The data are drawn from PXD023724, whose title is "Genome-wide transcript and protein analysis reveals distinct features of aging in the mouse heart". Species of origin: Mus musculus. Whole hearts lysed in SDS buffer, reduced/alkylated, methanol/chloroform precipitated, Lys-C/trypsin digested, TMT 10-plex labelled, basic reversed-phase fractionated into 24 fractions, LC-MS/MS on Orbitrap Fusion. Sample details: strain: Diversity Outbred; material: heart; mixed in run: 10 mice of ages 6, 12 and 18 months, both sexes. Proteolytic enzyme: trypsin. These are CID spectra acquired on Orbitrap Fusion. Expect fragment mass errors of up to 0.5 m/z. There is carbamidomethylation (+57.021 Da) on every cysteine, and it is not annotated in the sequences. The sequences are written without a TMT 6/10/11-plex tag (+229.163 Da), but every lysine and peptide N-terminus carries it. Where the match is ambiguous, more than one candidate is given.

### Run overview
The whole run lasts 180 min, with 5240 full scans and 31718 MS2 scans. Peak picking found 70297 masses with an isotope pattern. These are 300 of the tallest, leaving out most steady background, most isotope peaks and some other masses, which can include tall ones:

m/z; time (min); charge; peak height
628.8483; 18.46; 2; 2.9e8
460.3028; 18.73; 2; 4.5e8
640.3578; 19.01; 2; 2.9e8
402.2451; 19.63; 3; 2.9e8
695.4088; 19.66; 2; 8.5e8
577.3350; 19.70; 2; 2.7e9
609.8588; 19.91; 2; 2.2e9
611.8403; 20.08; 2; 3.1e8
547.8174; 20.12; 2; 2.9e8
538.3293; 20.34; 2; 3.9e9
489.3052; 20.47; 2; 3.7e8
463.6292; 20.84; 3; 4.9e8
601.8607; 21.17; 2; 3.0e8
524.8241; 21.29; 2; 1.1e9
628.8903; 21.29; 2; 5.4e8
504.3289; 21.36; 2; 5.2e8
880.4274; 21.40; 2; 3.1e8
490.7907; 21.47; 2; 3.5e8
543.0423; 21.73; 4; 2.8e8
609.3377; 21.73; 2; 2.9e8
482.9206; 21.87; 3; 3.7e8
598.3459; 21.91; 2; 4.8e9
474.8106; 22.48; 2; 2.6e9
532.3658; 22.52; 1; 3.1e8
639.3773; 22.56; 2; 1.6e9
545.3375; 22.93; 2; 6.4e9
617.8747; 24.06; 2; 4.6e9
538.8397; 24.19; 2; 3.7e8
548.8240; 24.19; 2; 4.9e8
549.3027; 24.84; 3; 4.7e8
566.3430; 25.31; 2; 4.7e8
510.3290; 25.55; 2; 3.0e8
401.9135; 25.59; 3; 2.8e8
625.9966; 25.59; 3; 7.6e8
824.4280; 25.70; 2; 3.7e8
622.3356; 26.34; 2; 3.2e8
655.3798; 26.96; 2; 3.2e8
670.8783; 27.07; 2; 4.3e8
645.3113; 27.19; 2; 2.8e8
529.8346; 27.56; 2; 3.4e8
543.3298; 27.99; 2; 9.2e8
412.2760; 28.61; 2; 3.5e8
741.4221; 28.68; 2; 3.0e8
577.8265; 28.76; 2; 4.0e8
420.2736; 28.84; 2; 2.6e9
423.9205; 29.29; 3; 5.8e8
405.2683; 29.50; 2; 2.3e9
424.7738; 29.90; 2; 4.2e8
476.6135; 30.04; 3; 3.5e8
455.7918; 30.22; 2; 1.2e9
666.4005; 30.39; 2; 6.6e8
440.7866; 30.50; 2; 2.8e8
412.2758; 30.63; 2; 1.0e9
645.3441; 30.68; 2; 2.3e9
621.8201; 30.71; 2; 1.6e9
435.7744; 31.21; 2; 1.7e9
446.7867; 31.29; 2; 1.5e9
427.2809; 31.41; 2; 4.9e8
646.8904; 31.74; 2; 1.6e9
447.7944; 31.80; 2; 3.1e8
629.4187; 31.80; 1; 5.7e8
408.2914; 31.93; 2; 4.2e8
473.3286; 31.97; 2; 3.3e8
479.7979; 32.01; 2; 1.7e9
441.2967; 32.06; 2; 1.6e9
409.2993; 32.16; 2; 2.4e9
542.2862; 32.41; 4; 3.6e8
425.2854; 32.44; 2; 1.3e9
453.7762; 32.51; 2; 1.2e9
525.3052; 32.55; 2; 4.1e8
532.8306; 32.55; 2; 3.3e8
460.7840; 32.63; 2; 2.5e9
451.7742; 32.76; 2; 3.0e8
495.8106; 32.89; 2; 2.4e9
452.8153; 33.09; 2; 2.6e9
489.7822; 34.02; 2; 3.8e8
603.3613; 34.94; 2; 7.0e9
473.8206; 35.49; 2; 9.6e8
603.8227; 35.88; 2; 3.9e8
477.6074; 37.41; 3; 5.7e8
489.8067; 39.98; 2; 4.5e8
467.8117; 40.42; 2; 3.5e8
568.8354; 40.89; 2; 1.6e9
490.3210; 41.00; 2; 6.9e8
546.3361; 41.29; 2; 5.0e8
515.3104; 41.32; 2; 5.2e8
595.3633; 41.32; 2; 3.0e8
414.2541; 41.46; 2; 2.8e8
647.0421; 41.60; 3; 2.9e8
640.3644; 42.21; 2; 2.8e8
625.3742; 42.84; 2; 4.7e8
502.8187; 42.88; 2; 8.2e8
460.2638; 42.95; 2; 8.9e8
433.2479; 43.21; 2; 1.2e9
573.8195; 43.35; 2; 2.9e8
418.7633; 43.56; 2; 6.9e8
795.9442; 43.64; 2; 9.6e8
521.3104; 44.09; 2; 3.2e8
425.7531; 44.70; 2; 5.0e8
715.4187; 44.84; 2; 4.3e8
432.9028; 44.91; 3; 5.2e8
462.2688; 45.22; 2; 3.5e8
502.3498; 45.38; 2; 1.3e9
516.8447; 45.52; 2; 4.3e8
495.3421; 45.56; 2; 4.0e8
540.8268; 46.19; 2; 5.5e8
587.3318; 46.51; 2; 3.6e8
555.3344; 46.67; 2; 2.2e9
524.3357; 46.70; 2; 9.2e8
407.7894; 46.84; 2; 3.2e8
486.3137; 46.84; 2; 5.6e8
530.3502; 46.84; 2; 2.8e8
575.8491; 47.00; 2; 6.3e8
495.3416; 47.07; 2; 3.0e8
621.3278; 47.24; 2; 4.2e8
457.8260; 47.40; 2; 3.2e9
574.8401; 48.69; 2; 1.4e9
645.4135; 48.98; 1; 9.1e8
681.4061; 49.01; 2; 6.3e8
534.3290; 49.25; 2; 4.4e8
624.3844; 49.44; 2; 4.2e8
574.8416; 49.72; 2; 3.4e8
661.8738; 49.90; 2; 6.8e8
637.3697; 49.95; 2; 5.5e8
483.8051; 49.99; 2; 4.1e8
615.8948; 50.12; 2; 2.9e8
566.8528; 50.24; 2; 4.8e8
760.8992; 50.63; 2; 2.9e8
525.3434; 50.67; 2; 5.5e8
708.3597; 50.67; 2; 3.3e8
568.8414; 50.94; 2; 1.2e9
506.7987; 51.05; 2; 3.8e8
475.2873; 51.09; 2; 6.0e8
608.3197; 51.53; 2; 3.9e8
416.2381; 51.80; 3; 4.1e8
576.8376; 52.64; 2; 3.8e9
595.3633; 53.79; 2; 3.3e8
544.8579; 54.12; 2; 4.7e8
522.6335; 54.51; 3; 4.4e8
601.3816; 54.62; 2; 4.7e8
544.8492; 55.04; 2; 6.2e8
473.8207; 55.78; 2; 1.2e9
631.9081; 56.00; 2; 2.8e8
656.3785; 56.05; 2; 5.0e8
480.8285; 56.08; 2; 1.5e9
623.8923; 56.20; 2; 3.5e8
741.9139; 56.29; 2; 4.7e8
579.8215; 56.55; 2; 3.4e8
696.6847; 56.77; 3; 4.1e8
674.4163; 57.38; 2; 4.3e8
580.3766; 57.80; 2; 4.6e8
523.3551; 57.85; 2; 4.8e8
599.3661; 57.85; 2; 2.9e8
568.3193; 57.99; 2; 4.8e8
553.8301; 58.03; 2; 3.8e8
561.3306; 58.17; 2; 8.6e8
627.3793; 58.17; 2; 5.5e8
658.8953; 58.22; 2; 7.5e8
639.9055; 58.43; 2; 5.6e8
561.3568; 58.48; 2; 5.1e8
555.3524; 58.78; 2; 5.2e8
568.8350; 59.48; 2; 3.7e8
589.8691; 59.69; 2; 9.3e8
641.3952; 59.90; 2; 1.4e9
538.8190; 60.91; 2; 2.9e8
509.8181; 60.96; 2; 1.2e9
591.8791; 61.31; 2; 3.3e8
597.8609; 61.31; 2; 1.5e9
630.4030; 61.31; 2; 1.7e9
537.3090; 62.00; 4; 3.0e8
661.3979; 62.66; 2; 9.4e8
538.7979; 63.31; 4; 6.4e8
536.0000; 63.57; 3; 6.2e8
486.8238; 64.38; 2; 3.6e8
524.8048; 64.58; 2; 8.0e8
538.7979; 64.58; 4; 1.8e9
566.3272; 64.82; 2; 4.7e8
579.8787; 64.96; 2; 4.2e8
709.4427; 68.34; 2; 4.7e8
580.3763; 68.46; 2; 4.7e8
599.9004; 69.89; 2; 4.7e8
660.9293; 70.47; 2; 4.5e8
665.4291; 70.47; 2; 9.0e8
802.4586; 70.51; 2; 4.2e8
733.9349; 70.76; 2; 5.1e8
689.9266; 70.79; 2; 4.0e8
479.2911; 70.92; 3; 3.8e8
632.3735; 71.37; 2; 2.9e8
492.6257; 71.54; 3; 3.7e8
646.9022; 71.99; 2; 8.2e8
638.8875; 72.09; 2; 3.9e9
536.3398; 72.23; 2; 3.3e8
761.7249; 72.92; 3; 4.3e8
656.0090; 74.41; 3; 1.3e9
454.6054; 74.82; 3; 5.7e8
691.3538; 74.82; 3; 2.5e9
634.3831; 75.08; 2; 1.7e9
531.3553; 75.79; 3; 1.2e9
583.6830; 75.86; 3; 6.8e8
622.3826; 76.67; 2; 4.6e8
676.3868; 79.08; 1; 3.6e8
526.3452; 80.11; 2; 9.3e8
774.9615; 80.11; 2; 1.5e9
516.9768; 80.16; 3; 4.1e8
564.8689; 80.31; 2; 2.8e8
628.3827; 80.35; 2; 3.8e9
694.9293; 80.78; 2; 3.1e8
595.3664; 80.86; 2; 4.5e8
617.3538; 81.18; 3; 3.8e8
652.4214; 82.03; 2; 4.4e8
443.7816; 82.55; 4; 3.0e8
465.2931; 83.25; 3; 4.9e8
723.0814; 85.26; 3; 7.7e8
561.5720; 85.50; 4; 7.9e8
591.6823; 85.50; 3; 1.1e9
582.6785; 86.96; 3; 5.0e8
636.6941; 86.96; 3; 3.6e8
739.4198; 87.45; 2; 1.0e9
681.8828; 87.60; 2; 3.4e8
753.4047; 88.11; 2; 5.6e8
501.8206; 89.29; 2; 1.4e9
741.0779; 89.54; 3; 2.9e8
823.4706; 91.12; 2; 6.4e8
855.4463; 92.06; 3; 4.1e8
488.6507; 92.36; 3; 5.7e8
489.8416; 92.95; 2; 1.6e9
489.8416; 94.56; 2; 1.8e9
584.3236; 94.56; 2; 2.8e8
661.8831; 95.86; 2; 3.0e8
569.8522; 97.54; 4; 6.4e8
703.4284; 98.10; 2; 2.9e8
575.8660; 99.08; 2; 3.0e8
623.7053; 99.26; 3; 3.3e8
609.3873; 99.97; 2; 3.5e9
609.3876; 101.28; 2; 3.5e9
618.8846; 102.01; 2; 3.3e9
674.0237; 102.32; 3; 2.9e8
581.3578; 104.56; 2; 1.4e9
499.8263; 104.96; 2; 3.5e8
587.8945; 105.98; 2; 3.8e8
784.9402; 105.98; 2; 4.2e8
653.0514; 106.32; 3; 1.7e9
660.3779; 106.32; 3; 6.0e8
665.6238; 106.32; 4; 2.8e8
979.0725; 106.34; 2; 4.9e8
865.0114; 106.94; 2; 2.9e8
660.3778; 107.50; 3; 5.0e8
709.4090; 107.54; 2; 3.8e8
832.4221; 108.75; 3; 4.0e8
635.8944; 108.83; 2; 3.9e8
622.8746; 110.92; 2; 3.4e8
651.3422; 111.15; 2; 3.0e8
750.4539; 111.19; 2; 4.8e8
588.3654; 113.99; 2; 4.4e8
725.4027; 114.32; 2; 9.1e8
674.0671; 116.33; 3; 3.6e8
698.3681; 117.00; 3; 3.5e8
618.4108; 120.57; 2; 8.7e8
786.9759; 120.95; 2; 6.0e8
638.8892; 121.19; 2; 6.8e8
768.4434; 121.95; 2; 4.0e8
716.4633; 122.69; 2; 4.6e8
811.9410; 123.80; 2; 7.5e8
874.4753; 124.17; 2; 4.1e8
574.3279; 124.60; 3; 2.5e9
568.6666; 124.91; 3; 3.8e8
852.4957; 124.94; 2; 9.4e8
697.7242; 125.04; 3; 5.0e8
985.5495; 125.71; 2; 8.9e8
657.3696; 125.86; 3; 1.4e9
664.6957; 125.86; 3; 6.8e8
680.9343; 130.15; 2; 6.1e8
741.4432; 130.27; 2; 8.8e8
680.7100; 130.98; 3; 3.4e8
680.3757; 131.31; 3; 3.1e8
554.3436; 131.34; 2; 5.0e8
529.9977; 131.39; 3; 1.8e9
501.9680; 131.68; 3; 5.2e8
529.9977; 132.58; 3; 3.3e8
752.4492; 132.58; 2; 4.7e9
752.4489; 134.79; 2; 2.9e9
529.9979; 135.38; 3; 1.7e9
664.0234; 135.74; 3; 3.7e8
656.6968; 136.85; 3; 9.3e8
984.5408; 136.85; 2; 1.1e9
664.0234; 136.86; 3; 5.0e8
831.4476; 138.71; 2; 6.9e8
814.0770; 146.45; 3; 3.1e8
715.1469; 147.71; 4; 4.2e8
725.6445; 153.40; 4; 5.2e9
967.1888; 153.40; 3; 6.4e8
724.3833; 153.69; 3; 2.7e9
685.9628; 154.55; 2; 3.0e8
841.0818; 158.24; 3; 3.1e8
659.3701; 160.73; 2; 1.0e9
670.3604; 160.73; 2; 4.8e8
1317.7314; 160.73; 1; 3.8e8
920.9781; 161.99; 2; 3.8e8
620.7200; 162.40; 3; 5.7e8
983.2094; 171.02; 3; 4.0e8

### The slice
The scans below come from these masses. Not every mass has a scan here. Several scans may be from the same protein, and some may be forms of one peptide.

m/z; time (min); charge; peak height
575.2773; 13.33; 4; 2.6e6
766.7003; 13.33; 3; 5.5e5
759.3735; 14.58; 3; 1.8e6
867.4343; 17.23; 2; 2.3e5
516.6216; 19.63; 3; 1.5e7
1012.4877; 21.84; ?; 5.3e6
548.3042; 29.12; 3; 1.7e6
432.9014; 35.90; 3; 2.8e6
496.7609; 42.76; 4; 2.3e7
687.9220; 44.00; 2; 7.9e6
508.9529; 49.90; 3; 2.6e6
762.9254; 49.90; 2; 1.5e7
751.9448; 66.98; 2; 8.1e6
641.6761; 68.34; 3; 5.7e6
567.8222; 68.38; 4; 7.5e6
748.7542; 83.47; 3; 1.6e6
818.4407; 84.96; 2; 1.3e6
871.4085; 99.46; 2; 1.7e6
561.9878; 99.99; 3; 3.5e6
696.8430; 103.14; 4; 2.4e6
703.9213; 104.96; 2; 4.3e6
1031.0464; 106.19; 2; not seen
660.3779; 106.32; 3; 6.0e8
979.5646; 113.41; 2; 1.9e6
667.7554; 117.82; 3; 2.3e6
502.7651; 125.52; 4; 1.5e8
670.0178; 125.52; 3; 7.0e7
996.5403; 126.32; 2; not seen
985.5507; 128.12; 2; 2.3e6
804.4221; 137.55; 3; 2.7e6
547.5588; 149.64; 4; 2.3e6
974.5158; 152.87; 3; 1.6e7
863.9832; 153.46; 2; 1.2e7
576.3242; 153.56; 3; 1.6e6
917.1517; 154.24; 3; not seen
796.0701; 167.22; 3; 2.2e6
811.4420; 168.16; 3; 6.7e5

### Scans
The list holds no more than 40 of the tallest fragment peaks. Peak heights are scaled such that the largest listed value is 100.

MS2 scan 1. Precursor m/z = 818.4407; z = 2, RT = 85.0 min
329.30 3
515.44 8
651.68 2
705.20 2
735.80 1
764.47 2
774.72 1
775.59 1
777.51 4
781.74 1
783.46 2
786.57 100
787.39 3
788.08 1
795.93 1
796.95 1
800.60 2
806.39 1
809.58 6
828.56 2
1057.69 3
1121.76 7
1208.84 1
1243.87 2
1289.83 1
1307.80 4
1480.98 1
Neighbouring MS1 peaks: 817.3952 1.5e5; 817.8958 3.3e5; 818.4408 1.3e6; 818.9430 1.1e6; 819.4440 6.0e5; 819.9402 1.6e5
Peak labels: 515.44 = b3, 809.58 = p-H2O 2+, 1121.76 = y10
Proposed peptide: VADFIM[Oxidation]QGTVPGR
Conf.: 90%
Source protein: LOC633594 protein (Mylk3, B2RQL6)

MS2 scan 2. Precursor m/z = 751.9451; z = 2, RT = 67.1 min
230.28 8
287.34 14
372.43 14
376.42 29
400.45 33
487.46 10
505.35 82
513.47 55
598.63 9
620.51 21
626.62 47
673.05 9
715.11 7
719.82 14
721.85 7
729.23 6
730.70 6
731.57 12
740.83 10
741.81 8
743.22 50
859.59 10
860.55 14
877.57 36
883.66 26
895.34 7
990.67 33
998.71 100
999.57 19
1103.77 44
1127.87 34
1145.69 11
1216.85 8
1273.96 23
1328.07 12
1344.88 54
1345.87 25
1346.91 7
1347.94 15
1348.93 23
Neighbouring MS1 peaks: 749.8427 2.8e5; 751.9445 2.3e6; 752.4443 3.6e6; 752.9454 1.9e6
Peak labels: 287.34 = b1, 372.43 = a2, 376.42 = y1, 400.45 = b2, 487.46 = y2-H2O, 505.35 = y2, 513.47 = b3, 620.51 = y3, 626.62 = b4, 731.57 = y4-H2O, 743.22 = p-H2O 2+, 859.59 = y5-H2O, 860.55 = y5-NH3, 877.57 = y5, 883.66 = b6, 990.67 = y6, 998.71 = b7, 999.57 = b7 isotope, 1103.77 = y7, 1127.87 = b8, 1216.85 = y8
Proposed peptide: GILIQEDEK
Conf.: 99%
Source protein: Xin actin-binding repeat-containing protein 2 (Xirp2, Q4U4S6)

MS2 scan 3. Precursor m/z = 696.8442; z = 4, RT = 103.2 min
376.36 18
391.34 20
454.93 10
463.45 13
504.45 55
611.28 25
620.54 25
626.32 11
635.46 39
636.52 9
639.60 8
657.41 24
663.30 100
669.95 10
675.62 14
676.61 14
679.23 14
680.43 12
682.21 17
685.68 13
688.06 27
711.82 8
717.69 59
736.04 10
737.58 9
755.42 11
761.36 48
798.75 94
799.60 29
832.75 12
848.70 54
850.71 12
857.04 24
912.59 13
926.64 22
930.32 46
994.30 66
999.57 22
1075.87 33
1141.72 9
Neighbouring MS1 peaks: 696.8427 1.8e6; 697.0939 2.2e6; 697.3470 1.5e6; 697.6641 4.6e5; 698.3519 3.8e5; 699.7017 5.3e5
Peak labels: 391.34 = y3, 504.45 = y4, 635.46 = y5, 636.52 = y5 isotope, 848.70 = b14 2+ or b6, 912.59 = y15 2+, 926.64 = y7, 930.32 = b15 2+, 994.30 = b16 2+, 1075.87 = b17 2+
Proposed peptide: SEAPPHIFSISDNAYQYMLTDR
Conf.: 90%
Source protein: Myosin-6 (Myh6, Q02566) (or a close relative)

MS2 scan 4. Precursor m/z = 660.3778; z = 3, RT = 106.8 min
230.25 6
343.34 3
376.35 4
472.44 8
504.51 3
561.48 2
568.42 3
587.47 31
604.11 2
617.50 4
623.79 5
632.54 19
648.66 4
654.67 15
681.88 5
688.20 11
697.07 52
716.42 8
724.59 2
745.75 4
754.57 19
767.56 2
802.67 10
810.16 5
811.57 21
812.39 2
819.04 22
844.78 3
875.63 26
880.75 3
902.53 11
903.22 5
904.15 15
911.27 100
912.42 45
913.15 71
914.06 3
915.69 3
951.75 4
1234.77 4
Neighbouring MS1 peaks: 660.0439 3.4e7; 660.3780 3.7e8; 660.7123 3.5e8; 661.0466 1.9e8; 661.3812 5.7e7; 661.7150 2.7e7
Peak labels: none made
Proposed peptide: unknown

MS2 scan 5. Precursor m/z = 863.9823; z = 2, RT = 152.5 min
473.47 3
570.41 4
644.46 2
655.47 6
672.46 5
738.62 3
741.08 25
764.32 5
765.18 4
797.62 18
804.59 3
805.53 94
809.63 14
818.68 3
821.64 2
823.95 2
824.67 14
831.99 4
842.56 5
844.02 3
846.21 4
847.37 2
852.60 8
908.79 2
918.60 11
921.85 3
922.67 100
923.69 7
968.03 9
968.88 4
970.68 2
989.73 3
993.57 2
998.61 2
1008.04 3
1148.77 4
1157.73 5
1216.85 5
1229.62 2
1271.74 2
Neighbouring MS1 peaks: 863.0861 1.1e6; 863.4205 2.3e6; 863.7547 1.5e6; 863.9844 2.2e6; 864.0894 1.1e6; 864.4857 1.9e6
Peak labels: 570.41 = b3, 738.62 = b5, 805.53 = y7, 809.63 = b6, 918.60 = y8, 922.67 = b7, 923.69 = b7 isotope, 989.73 = y9, 1148.77 = b9, 1157.73 = y11, 1271.74 = y12
Proposed peptide: ILNPAAIPEGQFID
Conf.: 90%
Source protein: Myosin-6 (Myh6, Q02566) (or a close relative)

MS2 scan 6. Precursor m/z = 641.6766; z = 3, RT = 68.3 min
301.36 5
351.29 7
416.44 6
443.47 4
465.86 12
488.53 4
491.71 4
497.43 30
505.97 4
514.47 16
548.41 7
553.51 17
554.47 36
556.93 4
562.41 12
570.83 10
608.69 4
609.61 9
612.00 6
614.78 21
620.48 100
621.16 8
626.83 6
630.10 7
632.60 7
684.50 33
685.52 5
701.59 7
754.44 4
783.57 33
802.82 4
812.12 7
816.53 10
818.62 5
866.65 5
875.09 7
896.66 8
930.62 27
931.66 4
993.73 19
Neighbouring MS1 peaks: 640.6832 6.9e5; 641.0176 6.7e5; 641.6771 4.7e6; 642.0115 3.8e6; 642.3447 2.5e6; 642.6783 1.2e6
Peak labels: 301.36 = b1, 416.44 = y3, 465.86 = b7 2+, 497.43 = y8 2+, 514.47 = b8 2+, 553.51 = y4, 554.47 = b4 or y9 2+, 570.83 = b9 2+, 620.48 = b10 2+, 684.50 = y5, 701.59 = b5, 783.57 = y6, 812.12 = y14 2+, 816.53 = b6, 818.62 = b13 2+, 875.09 = b14 2+, 896.66 = y7, 930.62 = b7, 931.66 = b7 isotope, 993.73 = y8
Proposed peptide: APGVM[Oxidation]DNPLVMHQLR
Conf.: 95%
Next best: SPGVMDNPLVMHQLR, 5%
More than one peptide fits the precursor and some of the fragments.
Source protein: Myosin-6 (Myh6, Q02566)

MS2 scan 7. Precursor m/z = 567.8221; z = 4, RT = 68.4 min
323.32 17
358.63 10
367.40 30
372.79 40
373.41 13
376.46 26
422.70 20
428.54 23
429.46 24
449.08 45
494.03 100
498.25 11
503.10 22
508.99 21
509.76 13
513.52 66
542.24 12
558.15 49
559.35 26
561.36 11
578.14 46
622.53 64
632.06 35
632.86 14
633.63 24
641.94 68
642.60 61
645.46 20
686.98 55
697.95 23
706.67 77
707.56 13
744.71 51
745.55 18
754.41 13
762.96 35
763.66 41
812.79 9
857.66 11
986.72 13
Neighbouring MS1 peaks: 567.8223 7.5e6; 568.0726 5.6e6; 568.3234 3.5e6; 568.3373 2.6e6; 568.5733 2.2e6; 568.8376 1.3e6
Peak labels: 323.32 = b3 2+, 367.40 = b1, 372.79 = b4 2+, 376.46 = y1, 428.54 = y6 3+, 429.46 = b5 2+, 449.08 = y3 2+, 494.03 = b6 2+, 498.25 = b2, 513.52 = y4 2+, 542.24 = y9 3+, 558.15 = b7 2+, 578.14 = y5 2+, 622.53 = b8 2+, 632.06 = b11 3+, 641.94 = y6 2+, 645.46 = b3, 686.98 = b9 2+, 706.67 = y7 2+, 744.71 = b4, 745.55 = b4 isotope, 762.96 = y8 2+, 812.79 = y9 2+, 857.66 = b5, 986.72 = b6
Proposed peptide: HMFVLEQEEYKK
Conf.: 99%
Source protein: Myosin-6 (Myh6, Q02566) (or a close relative)

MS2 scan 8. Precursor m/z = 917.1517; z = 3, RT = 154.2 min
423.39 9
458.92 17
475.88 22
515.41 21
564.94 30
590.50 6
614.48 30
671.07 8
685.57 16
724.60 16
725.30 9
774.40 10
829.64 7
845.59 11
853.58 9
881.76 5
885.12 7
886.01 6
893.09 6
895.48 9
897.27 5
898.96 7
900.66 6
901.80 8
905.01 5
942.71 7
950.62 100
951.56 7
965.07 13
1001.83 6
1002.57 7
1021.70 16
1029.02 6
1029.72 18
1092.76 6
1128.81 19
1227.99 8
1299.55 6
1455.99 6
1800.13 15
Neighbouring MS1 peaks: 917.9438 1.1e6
Peak labels: 423.39 = y3-H2O or b7 2+, 458.92 = b8 2+, 475.88 = y8 2+, 515.41 = b9 2+, 564.94 = b10 2+, 590.50 = y11 2+, 614.48 = b11 2+, 671.07 = b12 2+, 685.57 = y5, 829.64 = b15 2+, 845.59 = b7, 853.58 = y7, 900.66 = b17 2+, 950.62 = y8, 951.56 = y8 isotope, 1021.70 = y9, 1029.72 = b9, 1092.76 = y10, 1128.81 = b10, 1227.99 = b11, 1455.99 = b13, 1800.13 = b17
Proposed peptide: VSSAAEAAIVVLDDSAAPPAPFEHR
Conf.: 99%
Source protein: LOC633594 protein (Mylk3, B2RQL6)

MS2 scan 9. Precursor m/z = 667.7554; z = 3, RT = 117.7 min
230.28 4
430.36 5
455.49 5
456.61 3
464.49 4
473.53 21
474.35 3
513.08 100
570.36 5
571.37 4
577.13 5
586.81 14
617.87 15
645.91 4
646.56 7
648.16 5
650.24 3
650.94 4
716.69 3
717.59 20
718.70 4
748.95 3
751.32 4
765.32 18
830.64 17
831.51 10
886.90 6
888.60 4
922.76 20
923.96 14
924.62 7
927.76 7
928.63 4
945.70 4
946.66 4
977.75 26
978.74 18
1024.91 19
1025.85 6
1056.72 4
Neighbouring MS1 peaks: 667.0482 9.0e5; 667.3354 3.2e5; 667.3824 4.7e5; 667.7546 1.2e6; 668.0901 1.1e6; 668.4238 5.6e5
Peak labels: 455.49 = y2-H2O, 464.49 = y4 2+, 473.53 = y2, 474.35 = y2 isotope, 513.08 = y5 2+, 570.36 = b4, 586.81 = y6 2+ or b9 2+, 716.69 = y8 2+, 717.59 = b5, 718.70 = b5 isotope, 765.32 = b10 2+, 830.64 = b6 or y3, 927.76 = y4, 928.63 = y4 isotope, 977.75 = b7, 978.74 = b7 isotope, 1024.91 = y5, 1025.85 = y5 isotope, 1056.72 = b8-H2O
Proposed peptide: GPSVFIFPPKPK
Conf.: 95%
Source protein: Ig gamma-3 chain C region (P03987)

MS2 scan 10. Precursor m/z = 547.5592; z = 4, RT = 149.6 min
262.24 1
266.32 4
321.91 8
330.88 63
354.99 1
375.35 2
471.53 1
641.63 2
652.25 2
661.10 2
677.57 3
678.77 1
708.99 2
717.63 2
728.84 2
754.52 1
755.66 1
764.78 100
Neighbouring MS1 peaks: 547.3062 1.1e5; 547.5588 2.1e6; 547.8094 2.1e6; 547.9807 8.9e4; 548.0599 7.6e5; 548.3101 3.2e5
Peak labels: 266.32 = y4 2+, 330.88 = y5 2+, 717.63 = y11 2+, 764.78 = b12 2+
Proposed peptide: AGLLGLLEEMRDERLSR
Conf.: 99%
Source protein: Myosin-6 (Myh6, Q02566) (or a close relative)

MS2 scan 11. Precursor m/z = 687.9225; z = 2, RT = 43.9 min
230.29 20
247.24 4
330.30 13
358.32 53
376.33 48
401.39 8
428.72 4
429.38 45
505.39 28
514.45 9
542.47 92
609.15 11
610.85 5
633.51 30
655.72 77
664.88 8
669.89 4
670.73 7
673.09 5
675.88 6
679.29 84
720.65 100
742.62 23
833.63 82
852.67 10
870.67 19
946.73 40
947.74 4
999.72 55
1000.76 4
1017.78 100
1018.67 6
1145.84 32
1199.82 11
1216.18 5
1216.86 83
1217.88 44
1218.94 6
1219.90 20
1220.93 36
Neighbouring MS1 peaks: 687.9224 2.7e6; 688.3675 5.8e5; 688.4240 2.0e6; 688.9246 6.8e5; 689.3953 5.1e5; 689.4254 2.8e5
Peak labels: 330.30 = a1, 358.32 = b1, 376.33 = y1, 401.39 = a2, 429.38 = b2, 505.39 = y2, 514.45 = a3, 542.47 = b3, 633.51 = y3, 679.29 = p-H2O 2+, 720.65 = y4, 742.62 = b5, 833.63 = y5, 852.67 = b6-H2O, 870.67 = b6, 946.73 = y6, 947.74 = y6 isotope, 999.72 = b7, 1017.78 = y7, 1018.67 = y7 isotope
Proposed peptide: QALLSQEK
Conf.: 99%
Source protein: Xin actin-binding repeat-containing protein 2 (Xirp2, Q4U4S6)

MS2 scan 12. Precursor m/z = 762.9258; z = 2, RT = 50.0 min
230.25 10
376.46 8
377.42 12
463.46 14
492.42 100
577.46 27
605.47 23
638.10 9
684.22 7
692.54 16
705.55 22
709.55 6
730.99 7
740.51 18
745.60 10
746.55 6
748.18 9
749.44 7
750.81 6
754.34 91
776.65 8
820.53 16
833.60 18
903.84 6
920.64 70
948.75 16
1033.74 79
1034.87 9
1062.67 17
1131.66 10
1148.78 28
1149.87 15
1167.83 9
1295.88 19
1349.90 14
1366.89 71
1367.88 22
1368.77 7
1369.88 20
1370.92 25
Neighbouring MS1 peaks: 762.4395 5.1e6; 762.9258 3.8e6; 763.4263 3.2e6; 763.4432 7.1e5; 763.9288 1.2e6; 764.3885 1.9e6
Peak labels: 376.46 = y1, 377.42 = b1, 463.46 = y2, 492.42 = b2, 577.46 = y3 or a3, 605.47 = b3, 692.54 = b4, 705.55 = y4, 754.34 = p-H2O 2+, 820.53 = b5, 833.60 = y5, 920.64 = y6, 948.75 = b6, 1033.74 = y7, 1034.87 = y7 isotope, 1062.67 = b7, 1131.66 = b8-H2O, 1148.78 = y8, 1149.87 = y8 isotope
Proposed peptide: FDISQQNSK
Conf.: 99%
Source protein: Myosin-6 (Myh6, Q02566)

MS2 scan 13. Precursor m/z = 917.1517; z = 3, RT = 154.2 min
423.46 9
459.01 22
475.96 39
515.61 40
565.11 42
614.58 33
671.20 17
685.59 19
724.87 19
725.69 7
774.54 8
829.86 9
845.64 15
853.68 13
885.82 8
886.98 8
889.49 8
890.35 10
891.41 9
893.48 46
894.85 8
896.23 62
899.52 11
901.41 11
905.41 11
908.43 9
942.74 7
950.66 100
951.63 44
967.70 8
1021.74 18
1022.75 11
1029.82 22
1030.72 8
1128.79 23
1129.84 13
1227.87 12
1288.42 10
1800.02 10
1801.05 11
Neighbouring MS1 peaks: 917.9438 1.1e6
Same precursor as scan 8 and at about the same time. The peaks in common include scan 8's b12 2+, b15 2+, b17, y5, y7, y8, y8 2+ and y9.
Peak labels: 423.46 = y3-H2O or b7 2+, 459.01 = b8 2+, 475.96 = y8 2+, 515.61 = b9 2+, 565.11 = b10 2+, 614.58 = b11 2+, 671.20 = b12 2+, 685.59 = y5, 774.54 = b6, 829.86 = b15 2+, 845.64 = b7, 853.68 = y7, 950.66 = y8, 951.63 = y8 isotope, 1021.74 = y9, 1022.75 = y9 isotope, 1029.82 = b9, 1030.72 = b9 isotope, 1128.79 = b10, 1129.84 = b10 isotope, 1227.87 = b11, 1288.42 = b24 2+, 1800.02 = b17, 1801.05 = b17 isotope
Proposed peptide: VSSAAEAAIVVLDDSAAPPAPFEHR
Conf.: 90%
Source protein: LOC633594 protein (Mylk3, B2RQL6)

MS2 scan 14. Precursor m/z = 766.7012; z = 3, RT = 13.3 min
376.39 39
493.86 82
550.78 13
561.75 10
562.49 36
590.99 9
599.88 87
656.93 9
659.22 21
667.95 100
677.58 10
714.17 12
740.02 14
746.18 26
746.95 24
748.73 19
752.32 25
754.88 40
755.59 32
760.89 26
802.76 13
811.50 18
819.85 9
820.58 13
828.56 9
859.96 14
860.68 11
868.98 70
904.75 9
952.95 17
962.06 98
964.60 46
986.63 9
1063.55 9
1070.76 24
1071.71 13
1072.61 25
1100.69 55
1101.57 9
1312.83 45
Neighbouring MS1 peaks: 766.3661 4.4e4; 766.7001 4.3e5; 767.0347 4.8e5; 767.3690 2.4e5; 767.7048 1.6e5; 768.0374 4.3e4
Peak labels: 376.39 = y1, 493.86 = y7 2+, 562.49 = y3, 656.93 = b9 2+, 677.58 = y4, 760.89 = p-H2O 3+, 802.76 = b12-H2O 2+, 811.50 = b12 2+ or y5-NH3, 828.56 = y5 or y13 2+, 859.96 = b13-H2O 2+, 868.98 = b13 2+, 904.75 = b14 2+, 952.95 = b15-H2O 2+, 962.06 = b15 2+, 986.63 = y7, 1072.61 = a7, 1100.69 = b7, 1312.83 = b9
Proposed peptide: QREEQAEPDGTEDADK plus a sodium ion in place of a proton (+21.982 Da), site not determined
Conf.: 90%
Source protein: Myosin-6 (Myh6, Q02566)

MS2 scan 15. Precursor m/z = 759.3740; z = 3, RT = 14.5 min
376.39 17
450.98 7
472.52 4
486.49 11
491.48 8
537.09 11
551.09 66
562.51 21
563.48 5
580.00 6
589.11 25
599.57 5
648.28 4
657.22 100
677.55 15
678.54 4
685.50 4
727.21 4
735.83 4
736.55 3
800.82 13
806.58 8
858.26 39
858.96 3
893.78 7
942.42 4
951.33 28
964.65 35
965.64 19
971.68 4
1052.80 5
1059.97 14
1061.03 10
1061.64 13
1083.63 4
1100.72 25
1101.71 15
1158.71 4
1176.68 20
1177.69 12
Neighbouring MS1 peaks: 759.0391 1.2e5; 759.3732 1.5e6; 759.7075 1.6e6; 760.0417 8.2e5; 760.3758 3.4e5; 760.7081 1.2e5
Compared with scan 14, this peptide measures about 21.98 Da lighter. Recurring here: scan 14's b7, b9 2+, y1, y3 and y4. Shifted by that mass, divided by the ion's charge: that scan's b13 2+ to 858.26, b14 2+ to 893.78, y7 to 964.65.
Peak labels: 376.39 = y1, 450.98 = b5 2+, 486.49 = a2 or b6 2+, 491.48 = y2, 551.09 = b7 2+, 562.51 = y3, 563.48 = y3 isotope, 580.00 = y9-H2O 2+, 589.11 = y9 2+, 599.57 = b8 2+, 657.22 = b9 2+, 677.55 = y4, 678.54 = y4 isotope, 685.50 = b10 2+, 800.82 = b12 2+, 806.58 = y5, 858.26 = b13 2+, 893.78 = b14 2+, 951.33 = b15 2+ or y15-H2O 2+, 964.65 = y7, 965.64 = y7 isotope, 971.68 = b6, 1061.64 = y8-H2O, 1083.63 = b7-NH3, 1100.72 = b7, 1101.71 = b7 isotope, 1158.71 = y9-H2O, 1176.68 = y9, 1177.69 = y9 isotope
Proposed peptide: QREEQAEPDGTEDADK
Conf.: 99%
Source protein: Myosin-6 (Myh6, Q02566)

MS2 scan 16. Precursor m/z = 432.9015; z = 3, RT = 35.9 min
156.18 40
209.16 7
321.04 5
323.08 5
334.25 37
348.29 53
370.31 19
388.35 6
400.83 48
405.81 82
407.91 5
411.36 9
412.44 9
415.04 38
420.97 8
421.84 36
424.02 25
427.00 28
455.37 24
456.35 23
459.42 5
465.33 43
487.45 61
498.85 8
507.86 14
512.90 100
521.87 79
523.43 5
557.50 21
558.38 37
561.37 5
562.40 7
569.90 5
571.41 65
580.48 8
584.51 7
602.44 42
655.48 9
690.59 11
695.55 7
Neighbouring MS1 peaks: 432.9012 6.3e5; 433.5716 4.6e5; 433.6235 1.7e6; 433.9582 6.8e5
Peak labels: 156.18 = y1, 348.29 = b4 2+, 370.31 = y6 2+, 405.81 = y7 2+, 421.84 = b5 2+, 427.00 = p-H2O 3+, 455.37 = y4, 459.42 = a2, 465.33 = b6 2+, 487.45 = b2, 512.90 = b7-H2O 2+, 521.87 = b7 2+, 558.38 = b3, 562.40 = b8-H2O 2+, 571.41 = b8 2+, 584.51 = y5-H2O, 602.44 = y5, 695.55 = b4
Proposed peptide: QEAHFSLVH
Conf.: 99%
Source protein: Myosin-6 (Myh6, Q02566) (or a close relative)

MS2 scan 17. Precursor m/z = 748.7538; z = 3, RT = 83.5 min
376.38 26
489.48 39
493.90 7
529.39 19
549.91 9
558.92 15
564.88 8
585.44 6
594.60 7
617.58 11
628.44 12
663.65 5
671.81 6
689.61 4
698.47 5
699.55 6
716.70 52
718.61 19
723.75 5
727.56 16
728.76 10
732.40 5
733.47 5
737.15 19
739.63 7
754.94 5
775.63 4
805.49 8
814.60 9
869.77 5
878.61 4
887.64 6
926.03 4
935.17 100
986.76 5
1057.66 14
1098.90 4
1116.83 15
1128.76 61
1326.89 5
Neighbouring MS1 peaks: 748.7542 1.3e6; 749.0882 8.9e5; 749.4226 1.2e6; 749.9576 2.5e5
Peak labels: 376.38 = y1, 489.48 = y2, 493.90 = b7 2+, 529.39 = b8 2+, 549.91 = y8-H2O 2+, 558.92 = y8 2+, 564.88 = b9 2+, 585.44 = y9-H2O 2+, 594.60 = y9 2+, 617.58 = y3, 698.47 = b12-H2O 2+, 718.61 = y4, 754.94 = b13-H2O 2+, 805.49 = b14-H2O 2+, 814.60 = b14 2+, 869.77 = b15-H2O 2+, 878.61 = b15 2+, 887.64 = b6, 926.03 = b16-H2O 2+, 935.17 = b16 2+, 986.76 = b7, 1057.66 = b8, 1098.90 = y8-H2O, 1116.83 = y8, 1128.76 = b9, 1326.89 = b11
Proposed peptide: SQPESEVAAPTSLTQIK
Conf.: 99%
Source protein: A-kinase anchor protein 6 (Akap6, Q2VEB4)

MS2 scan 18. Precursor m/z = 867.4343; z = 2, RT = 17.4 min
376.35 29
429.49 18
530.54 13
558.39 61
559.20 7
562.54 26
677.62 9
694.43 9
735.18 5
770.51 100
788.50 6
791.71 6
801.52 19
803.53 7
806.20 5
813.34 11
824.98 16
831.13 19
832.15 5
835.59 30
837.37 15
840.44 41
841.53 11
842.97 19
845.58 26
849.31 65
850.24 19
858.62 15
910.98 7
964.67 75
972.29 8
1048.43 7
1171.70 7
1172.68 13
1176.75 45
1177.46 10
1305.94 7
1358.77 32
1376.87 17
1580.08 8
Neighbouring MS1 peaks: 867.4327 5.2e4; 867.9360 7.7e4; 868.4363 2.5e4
Relative to scan 15, the neutral mass is about 542.25 Da lighter. Recurring here: scan 15's y1, y3, y4, y7 and y9. Shifted by that mass: that scan's b6 to 429.49 (b2 here), b7 to 558.39 (b3 here).
Peak labels: 376.35 = y1, 429.49 = b2, 530.54 = a3, 558.39 = b3, 559.20 = b3 isotope, 562.54 = y3, 677.62 = y4, 770.51 = b5, 788.50 = y5-H2O, 858.62 = p-H2O 2+, 964.67 = y7, 1172.68 = b9, 1176.75 = y9, 1305.94 = y10, 1358.77 = b11, 1376.87 = y11
Proposed peptide: QAEPDGTEDADK
Conf.: 99%
Source protein: Myosin-6 (Myh6, Q02566)

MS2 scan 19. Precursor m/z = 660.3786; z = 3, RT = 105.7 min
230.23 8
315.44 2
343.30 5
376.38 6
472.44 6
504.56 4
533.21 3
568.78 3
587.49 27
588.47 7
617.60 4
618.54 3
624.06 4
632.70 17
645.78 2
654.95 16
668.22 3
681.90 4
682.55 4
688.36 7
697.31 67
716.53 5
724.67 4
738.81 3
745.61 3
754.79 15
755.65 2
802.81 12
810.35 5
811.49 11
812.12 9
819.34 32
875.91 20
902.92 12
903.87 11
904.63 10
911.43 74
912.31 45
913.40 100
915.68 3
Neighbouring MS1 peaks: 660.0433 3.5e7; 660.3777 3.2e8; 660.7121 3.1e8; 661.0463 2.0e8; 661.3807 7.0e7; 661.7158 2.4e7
Peak labels: none made
Proposed peptide: no reliable match

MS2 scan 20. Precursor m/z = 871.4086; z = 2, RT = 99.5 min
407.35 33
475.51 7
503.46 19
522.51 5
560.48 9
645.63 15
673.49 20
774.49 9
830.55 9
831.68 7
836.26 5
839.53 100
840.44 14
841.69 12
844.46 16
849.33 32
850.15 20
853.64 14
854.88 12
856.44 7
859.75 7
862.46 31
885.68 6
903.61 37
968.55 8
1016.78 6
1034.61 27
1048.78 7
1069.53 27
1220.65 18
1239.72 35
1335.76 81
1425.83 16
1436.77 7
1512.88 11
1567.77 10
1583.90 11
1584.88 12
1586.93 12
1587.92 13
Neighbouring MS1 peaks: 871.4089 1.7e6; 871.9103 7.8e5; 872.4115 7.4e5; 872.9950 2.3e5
Peak labels: 407.35 = y3, 475.51 = a3, 503.46 = b3, 522.51 = y4, 560.48 = b4, 645.63 = a5, 673.49 = b5, 774.49 = b6, 839.53 = y6, 840.44 = y6 isotope, 862.46 = p-H2O 2+, 885.68 = b7-H2O, 903.61 = b7, 968.55 = y7, 1016.78 = b8-H2O, 1034.61 = b8, 1069.53 = y8, 1220.65 = b9, 1239.72 = y10, 1335.76 = b10, 1425.83 = y12, 1436.77 = b11, 1567.77 = b12
Proposed peptide: SGEGITEMWDTMR
Conf.: 99%
Source protein: Methylmalonic aciduria type A homolog, mitochondrial (Mmaa, Q8C7H1)

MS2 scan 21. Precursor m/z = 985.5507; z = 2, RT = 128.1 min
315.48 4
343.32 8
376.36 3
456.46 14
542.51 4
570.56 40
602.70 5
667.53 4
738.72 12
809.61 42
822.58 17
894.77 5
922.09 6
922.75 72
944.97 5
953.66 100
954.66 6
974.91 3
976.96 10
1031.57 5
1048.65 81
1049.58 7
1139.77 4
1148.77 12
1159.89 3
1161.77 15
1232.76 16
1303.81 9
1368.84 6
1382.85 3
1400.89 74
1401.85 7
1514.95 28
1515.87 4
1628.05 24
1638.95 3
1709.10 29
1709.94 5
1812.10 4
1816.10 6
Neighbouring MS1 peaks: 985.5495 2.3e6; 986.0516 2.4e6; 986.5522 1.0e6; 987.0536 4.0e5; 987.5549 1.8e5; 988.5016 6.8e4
Relative to scan 5, this peptide measures about 243.14 Da heavier. The peaks in common include that scan's b3, b5, b6, b7 and b9. Moved by the same mass: that scan's y7 to 1048.65 (y9 here), y8 to 1161.77 (y10 here), y9 to 1232.76 (y11 here), y11 to 1400.89 (y13 here), y12 to 1514.95 (y14 here).
Peak labels: 315.48 = a1, 343.32 = b1, 456.46 = b2, 542.51 = a3, 570.56 = b3, 667.53 = b4, 738.72 = b5, 809.61 = b6, 822.58 = y7, 894.77 = a7, 922.75 = b7, 976.96 = p-H2O 2+, 1031.57 = y9-NH3, 1048.65 = y9, 1049.58 = y9 isotope, 1148.77 = b9, 1161.77 = y10, 1232.76 = y11, 1303.81 = y12, 1382.85 = y13-H2O, 1400.89 = y13, 1401.85 = y13 isotope, 1514.95 = y14, 1515.87 = y14 isotope, 1628.05 = y15, 1709.10 = b14, 1709.94 = b14 isotope
Proposed peptide: ILNPAAIPEGQFIDSR
Conf.: 99%
Source protein: Myosin-6 (Myh6, Q02566) (or a close relative)

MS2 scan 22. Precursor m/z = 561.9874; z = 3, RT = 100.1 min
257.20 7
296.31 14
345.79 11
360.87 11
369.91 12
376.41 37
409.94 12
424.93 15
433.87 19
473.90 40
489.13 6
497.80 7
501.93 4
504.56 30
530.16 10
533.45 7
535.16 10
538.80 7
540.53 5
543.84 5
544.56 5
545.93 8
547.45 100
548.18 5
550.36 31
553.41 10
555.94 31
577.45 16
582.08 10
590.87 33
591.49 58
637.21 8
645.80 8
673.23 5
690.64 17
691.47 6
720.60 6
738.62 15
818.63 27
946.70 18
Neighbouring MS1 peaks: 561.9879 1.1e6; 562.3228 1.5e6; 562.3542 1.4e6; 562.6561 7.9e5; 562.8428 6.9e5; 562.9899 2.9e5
Peak labels: 296.31 = y3 2+, 369.91 = y4 2+, 376.41 = y1, 409.94 = b5 2+, 424.93 = y5-H2O 2+, 433.87 = y5 2+, 473.90 = b6 2+, 489.13 = y6-H2O 2+, 497.80 = y6 2+, 504.56 = y2, 547.45 = b7 2+, 577.45 = b3, 582.08 = b8-H2O 2+, 590.87 = b8 2+, 591.49 = y3, 690.64 = b4, 691.47 = b4 isotope, 720.60 = y4-H2O, 738.62 = y4, 818.63 = b5, 946.70 = b6
Proposed peptide: EAFLQQFSQK
Conf.: 99%
Source protein: Xin actin-binding repeat-containing protein 2 (Xirp2, Q4U4S6)

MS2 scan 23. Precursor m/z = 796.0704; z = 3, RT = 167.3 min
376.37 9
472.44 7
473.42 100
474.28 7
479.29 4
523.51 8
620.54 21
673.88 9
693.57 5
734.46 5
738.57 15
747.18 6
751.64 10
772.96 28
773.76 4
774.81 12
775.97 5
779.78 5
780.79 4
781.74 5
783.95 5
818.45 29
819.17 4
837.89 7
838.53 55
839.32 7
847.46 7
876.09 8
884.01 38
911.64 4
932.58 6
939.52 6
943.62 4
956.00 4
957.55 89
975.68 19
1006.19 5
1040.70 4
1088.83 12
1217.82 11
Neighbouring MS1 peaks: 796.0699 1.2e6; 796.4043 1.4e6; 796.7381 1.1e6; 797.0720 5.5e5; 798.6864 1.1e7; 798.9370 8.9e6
Peak labels: 376.37 = y1, 473.42 = y2, 620.54 = y3, 673.88 = b10 2+, 734.46 = y4-NH3, 738.57 = b11 2+, 751.64 = y4, 818.45 = b12 2+, 884.01 = b13 2+, 911.64 = y5, 975.68 = b7, 1006.19 = b15 2+, 1040.70 = y6, 1088.83 = b8, 1217.82 = b9
Proposed peptide: PM[Oxidation]GIMSILEEECMFPK
Conf.: 55%
Next best: PMGIM[Oxidation]SILEEECMFPK, 35%; P[Oxidation]MGIMSILEEECMFPK, 5%
The peaks do not settle the modification site.
Source protein: Myosin-6 (Myh6, Q02566) (or a close relative)

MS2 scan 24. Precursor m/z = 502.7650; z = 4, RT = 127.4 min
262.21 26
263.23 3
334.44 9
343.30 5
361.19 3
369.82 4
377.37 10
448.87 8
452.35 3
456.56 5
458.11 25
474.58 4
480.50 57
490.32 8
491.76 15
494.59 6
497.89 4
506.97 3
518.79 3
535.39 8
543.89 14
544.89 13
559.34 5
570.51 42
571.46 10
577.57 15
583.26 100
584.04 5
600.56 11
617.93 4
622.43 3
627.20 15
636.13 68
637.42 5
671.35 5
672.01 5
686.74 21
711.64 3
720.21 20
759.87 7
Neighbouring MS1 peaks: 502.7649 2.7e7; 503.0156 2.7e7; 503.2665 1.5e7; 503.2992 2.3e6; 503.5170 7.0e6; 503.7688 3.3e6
Peak labels: 262.21 = y2, 334.44 = b4 2+, 343.30 = b1, 377.37 = y3, 490.32 = y4, 543.89 = y9 2+, 570.51 = b3, 571.46 = b3 isotope, 600.56 = y10 2+, 622.43 = b10 2+, 636.13 = y11 2+, 637.42 = y5, 671.35 = y12 2+, 686.74 = b11 2+, 720.21 = y13 2+
Proposed peptide: ILNPAAIPEGQFIDSR plus a calcium ion in place of two protons (+37.947 Da), site not determined
Conf.: 90%
Source protein: Myosin-6 (Myh6, Q02566) (or a close relative)

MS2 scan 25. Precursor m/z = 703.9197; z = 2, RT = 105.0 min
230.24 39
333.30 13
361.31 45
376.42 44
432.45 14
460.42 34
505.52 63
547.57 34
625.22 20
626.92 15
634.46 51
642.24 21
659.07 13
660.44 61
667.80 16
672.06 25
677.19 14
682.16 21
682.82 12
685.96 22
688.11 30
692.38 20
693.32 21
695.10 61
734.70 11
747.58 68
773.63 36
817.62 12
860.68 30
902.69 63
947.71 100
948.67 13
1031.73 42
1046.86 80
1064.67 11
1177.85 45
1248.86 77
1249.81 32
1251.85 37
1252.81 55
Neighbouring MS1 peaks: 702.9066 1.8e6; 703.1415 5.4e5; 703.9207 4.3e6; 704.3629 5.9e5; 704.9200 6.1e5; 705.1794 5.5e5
Peak labels: 333.30 = a1, 361.31 = b1, 376.42 = y1, 432.45 = a2, 460.42 = b2, 505.52 = y2, 547.57 = b3, 634.46 = y3, 660.44 = b4, 695.10 = p-H2O 2+, 747.58 = y4, 773.63 = b5, 860.68 = y5, 902.69 = b6, 947.71 = y6, 948.67 = y6 isotope, 1031.73 = b7, 1046.86 = y7
Proposed peptide: MVSLLQ[Deamidated]EK
Conf.: 99%
Source protein: Myosin-6 (Myh6, Q02566) (or a close relative)

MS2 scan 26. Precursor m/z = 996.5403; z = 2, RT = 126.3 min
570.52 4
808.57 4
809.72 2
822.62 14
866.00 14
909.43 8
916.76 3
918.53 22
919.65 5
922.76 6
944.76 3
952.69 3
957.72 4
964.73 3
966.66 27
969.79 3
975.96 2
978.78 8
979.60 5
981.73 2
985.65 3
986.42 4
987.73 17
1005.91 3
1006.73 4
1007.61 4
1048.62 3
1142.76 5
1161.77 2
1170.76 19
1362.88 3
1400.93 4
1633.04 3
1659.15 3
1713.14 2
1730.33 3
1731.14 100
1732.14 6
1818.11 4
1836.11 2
Peak labels: 570.52 = b3, 822.62 = y7, 922.76 = b7, 987.73 = p-H2O 2+, 1142.76 = a9, 1170.76 = b9, 1633.04 = y15-NH3, 1713.14 = b14-H2O, 1731.14 = b14, 1732.14 = b14 isotope, 1818.11 = b15
Proposed peptide: ILNPAAIPEGQFIDSR and a sodium ion in place of a proton (+21.982 Da), position not fixed by the fragments
Conf.: 40%
Next best: anything else, 60%
Source protein: Myosin-6 (Myh6, Q02566) (or a close relative), if the peptide is right

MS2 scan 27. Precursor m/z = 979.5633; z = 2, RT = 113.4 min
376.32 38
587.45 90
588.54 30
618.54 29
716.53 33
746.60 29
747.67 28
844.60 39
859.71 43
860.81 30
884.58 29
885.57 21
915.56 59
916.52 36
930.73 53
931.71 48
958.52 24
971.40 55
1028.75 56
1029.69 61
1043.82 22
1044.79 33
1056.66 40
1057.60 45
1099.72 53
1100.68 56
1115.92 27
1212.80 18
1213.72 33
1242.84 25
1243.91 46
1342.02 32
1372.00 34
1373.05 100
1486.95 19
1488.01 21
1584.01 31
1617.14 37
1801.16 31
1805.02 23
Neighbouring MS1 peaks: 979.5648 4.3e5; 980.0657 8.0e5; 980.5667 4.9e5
Peak labels: 376.32 = y1, 587.45 = b3, 588.54 = b3 isotope, 618.54 = y3, 716.53 = b4, 746.60 = y4, 844.60 = b5, 859.71 = y5, 860.81 = y5 isotope, 915.56 = b6, 916.52 = b6 isotope, 930.73 = y6, 1028.75 = b7, 1043.82 = y7, 1099.72 = b8, 1212.80 = b9, 1242.84 = y9, 1372.00 = y10, 1486.95 = y11, 1488.01 = y11 isotope
Proposed peptide: IEDEQALALQLQ[Deamidated]K
Conf.: 70%
Next best: IEDEQALALQ[Deamidated]LQK, 25%
The peaks do not settle the modification site.
Source protein: Myosin-6 (Myh6, Q02566)

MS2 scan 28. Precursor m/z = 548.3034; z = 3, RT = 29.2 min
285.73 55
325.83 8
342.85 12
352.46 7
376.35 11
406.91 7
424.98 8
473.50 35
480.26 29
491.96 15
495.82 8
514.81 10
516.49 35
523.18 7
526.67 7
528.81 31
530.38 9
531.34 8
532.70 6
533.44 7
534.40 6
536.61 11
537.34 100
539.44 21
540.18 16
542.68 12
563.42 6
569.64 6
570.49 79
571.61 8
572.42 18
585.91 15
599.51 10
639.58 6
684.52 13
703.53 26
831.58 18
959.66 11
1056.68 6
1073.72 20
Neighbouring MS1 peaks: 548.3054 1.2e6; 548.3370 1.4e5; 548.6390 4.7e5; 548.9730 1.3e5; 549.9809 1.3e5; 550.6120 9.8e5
Peak labels: 285.73 = y3 2+, 342.85 = y4 2+, 376.35 = y1, 406.91 = y5 2+, 473.50 = y2, 480.26 = b6 2+, 536.61 = y7 2+, 537.34 = b7 2+, 542.68 = p-H2O 3+, 570.49 = y3, 571.61 = y3 isotope, 572.42 = b3, 585.91 = b8 2+ or y8 2+, 684.52 = y4, 703.53 = b4, 831.58 = b5, 959.66 = b6, 1056.68 = b7-NH3, 1073.72 = b7
Proposed peptide: DQVMQQNPPK
Conf.: 99%
Source protein: Myosin-6 (Myh6, Q02566) (or a close relative)

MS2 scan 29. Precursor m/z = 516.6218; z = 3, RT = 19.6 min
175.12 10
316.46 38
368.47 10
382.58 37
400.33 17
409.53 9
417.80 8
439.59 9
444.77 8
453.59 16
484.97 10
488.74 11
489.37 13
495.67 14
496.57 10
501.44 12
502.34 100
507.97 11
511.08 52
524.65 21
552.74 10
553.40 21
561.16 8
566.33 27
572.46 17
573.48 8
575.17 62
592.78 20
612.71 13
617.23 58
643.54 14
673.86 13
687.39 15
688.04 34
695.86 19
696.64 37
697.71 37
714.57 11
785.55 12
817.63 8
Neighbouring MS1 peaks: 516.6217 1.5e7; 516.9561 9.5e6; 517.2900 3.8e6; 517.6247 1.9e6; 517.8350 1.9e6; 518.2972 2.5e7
Peak labels: 175.12 = y1, 382.58 = b4 2+, 400.33 = y3, 417.80 = b5 2+, 453.59 = b6 2+, 501.44 = y4, 511.08 = p-H2O 3+, 524.65 = b8 2+, 572.46 = y5, 573.48 = y5 isotope, 575.17 = b9 2+, 643.54 = y6, 687.39 = b11 2+, 714.57 = y7, 785.55 = y8
Proposed peptide: FRTEAAAATPQR
Conf.: 99%
Source protein: BAG family molecular chaperone regulator 3 (Bag3, Q9JLV1)

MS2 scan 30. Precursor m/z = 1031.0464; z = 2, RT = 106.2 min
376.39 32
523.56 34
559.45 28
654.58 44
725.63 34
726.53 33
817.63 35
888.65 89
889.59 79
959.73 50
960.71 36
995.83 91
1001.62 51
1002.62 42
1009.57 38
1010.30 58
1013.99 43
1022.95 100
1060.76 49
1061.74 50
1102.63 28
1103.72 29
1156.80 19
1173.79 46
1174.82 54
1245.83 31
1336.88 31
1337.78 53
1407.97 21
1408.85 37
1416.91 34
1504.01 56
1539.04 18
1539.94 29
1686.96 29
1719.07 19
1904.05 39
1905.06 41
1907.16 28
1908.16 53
Peak labels: 376.39 = y1, 523.56 = y2, 559.45 = b3, 654.58 = y3, 725.63 = y4, 817.63 = b6, 888.65 = y5 or b7, 959.73 = y6, 960.71 = y6 isotope, 1001.62 = b8, 1002.62 = b8 isotope, 1060.76 = y7, 1102.63 = b9, 1156.80 = b10-NH3 or y8-NH3, 1173.79 = y8, 1336.88 = b11, 1407.97 = b12, 1539.04 = b13
Proposed peptide: NSQSGNALTAYAMFK
Conf.: 99%
Source protein: Protein FAM210A (Fam210a, Q8BGY7)

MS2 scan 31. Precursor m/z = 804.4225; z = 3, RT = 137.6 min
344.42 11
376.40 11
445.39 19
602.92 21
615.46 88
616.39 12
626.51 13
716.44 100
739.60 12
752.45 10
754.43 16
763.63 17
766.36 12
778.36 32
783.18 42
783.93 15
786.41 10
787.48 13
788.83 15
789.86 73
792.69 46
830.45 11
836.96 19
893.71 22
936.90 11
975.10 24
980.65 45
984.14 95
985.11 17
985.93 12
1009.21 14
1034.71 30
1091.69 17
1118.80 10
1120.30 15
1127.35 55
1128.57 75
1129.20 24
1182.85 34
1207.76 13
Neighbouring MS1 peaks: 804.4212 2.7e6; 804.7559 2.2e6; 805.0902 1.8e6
Peak labels: 376.40 = y1, 445.39 = b2 or y2-H2O, 602.92 = b9 2+, 626.51 = y3, 716.44 = y10 2+, 739.60 = y4, 752.45 = b5, 754.43 = b12-H2O 2+, 763.63 = b12 2+, 830.45 = y12 2+, 836.96 = b13 2+, 893.71 = b14 2+, 975.10 = b15 2+ or y15-H2O 2+, 980.65 = b7, 984.14 = y15 2+, 1034.71 = y16 2+, 1207.76 = y8
Proposed peptide: NTPPILDSDGTYFLYSK and a sodium ion in place of a proton (+21.982 Da), position not fixed by the fragments
Conf.: 90%
Source protein: Ig gamma-3 chain C region (P03987)

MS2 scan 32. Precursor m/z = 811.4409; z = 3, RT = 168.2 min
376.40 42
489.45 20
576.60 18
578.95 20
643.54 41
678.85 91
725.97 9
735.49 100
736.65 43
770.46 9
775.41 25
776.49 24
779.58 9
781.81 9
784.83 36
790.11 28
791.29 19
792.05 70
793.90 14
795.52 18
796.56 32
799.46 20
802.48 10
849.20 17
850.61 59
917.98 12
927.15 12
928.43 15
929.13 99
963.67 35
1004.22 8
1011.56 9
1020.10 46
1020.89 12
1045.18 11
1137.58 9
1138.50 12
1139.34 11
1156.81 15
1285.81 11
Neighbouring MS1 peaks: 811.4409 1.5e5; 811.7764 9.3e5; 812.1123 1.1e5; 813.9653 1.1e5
Peak labels: 376.40 = y1, 489.45 = y2, 576.60 = y3, 578.95 = b9 2+, 643.54 = b10 2+, 678.85 = b11 2+, 735.49 = b12 2+, 792.05 = b13 2+, 849.20 = b14 2+, 850.61 = y5, 917.98 = y14 2+, 928.43 = b7, 929.13 = b15 2+, 963.67 = y6, 1020.10 = b17-H2O 2+, 1156.81 = b9, 1285.81 = b10
Proposed peptide: ANPSDTLDIEALLNCSIK
Conf.: 99%
Source protein: A-kinase anchor protein 6 (Akap6, Q2VEB4)

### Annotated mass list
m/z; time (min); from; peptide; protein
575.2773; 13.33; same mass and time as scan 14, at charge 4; QREEQAEPDGTEDADK plus a sodium ion in place of a proton (+21.982 Da), site not determined; Myh6
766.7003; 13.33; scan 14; QREEQAEPDGTEDADK and a sodium ion in place of a proton (+21.982 Da), position not fixed by the fragments; Myh6
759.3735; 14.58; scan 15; QREEQAEPDGTEDADK; Myh6
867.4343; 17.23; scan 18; QAEPDGTEDADK; Myh6
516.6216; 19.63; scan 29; FRTEAAAATPQR; Bag3
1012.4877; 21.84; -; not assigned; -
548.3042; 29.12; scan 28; DQVMQQNPPK; Myh6 (or a close relative)
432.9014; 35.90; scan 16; QEAHFSLVH; Myh6 (or a close relative)
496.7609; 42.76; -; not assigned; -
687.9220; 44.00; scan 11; QALLSQEK; Xirp2
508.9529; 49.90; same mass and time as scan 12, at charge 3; FDISQQNSK; Myh6
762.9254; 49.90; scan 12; FDISQQNSK; Myh6
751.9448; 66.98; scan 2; GILIQEDEK; Xirp2
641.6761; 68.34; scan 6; APGVM[Oxidation]DNPLVMHQLR; Myh6
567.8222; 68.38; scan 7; HMFVLEQEEYKK; Myh6 (or a close relative)
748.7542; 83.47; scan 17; SQPESEVAAPTSLTQIK; Akap6
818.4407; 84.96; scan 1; VADFIM[Oxidation]QGTVPGR; Mylk3
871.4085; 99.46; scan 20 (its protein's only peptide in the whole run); SGEGITEMWDTMR; Mmaa (rests on one peptide)
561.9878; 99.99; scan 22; EAFLQQFSQK; Xirp2
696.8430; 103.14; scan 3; SEAPPHIFSISDNAYQYMLTDR; Myh6 (or a close relative)
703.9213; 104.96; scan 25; MVSLLQ[Deamidated]EK; Myh6 (or a close relative)
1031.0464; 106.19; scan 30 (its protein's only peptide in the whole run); NSQSGNALTAYAMFK; Fam210a (rests on one peptide)
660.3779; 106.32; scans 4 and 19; not assigned; -
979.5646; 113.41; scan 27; IEDEQALALQLQ[Deamidated]K (site uncertain); Myh6
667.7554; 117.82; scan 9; GPSVFIFPPKPK; Ig gamma-3 chain C region (P03987)
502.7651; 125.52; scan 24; ILNPAAIPEGQFIDSR plus a calcium ion in place of two protons (+37.947 Da), site not determined; Myh6 (or a close relative)
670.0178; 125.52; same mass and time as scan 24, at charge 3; ILNPAAIPEGQFIDSR with a calcium ion in place of two protons (+37.947 Da); the site is not settled; Myh6 (or a close relative)
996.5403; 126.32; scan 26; ILNPAAIPEGQFIDSR and a sodium ion in place of a proton (+21.982 Da), position not fixed by the fragments (only a guess); Myh6 (or a close relative), if the peptide is right
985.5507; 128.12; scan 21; ILNPAAIPEGQFIDSR; Myh6 (or a close relative)
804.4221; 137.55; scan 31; NTPPILDSDGTYFLYSK with a sodium ion in place of a proton (+21.982 Da); the site is not settled; Ig gamma-3 chain C region (P03987)
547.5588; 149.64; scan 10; AGLLGLLEEMRDERLSR; Myh6 (or a close relative)
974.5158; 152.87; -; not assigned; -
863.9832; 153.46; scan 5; ILNPAAIPEGQFID; Myh6 (or a close relative)
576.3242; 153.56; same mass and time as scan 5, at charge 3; ILNPAAIPEGQFID; Myh6 (or a close relative)
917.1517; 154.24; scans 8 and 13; VSSAAEAAIVVLDDSAAPPAPFEHR; Mylk3
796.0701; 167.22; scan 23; PM[Oxidation]GIMSILEEECMFPK (site uncertain); Myh6 (or a close relative)
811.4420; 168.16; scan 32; ANPSDTLDIEALLNCSIK; Akap6

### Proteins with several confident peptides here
- Scans 1, 8 and 13: 2 peptides of LOC633594 protein (Mylk3, B2RQL6). These scans cover residues 140-152 and 452-476 of its 787 residues.
- Scans 2, 11 and 22: 3 peptides of Xin actin-binding repeat-containing protein 2 (Xirp2, Q4U4S6). These scans cover residues 1447-1455, 1932-1939 and 2132-2141 of its 3784 residues.
- Scans 3, 5, 6, 7, 10, 12, 14, 15, 16, 18, 21, 23, 24, 25, 27 and 28: 14 peptides of Myosin-6 (Myh6, Q02566). These scans cover residues 74-83, 148-169, 369-384, 493-504, 528-543, 574-582, 682-696, 726-741, 769-785, 879-886 and 1087-1108 of its 1938 residues. 9 of the peptides could also come from a close relative. Scan 26 may belong here too.
- Scans 9 and 31: 2 peptides of Ig gamma-3 chain C region (P03987). These scans cover residues 119-130 and 275-291 of its 398 residues.
- Scans 17 and 32: 2 peptides of A-kinase anchor protein 6 (Akap6, Q2VEB4). These scans cover residues 1834-1851 and 2070-2086 of its 2308 residues.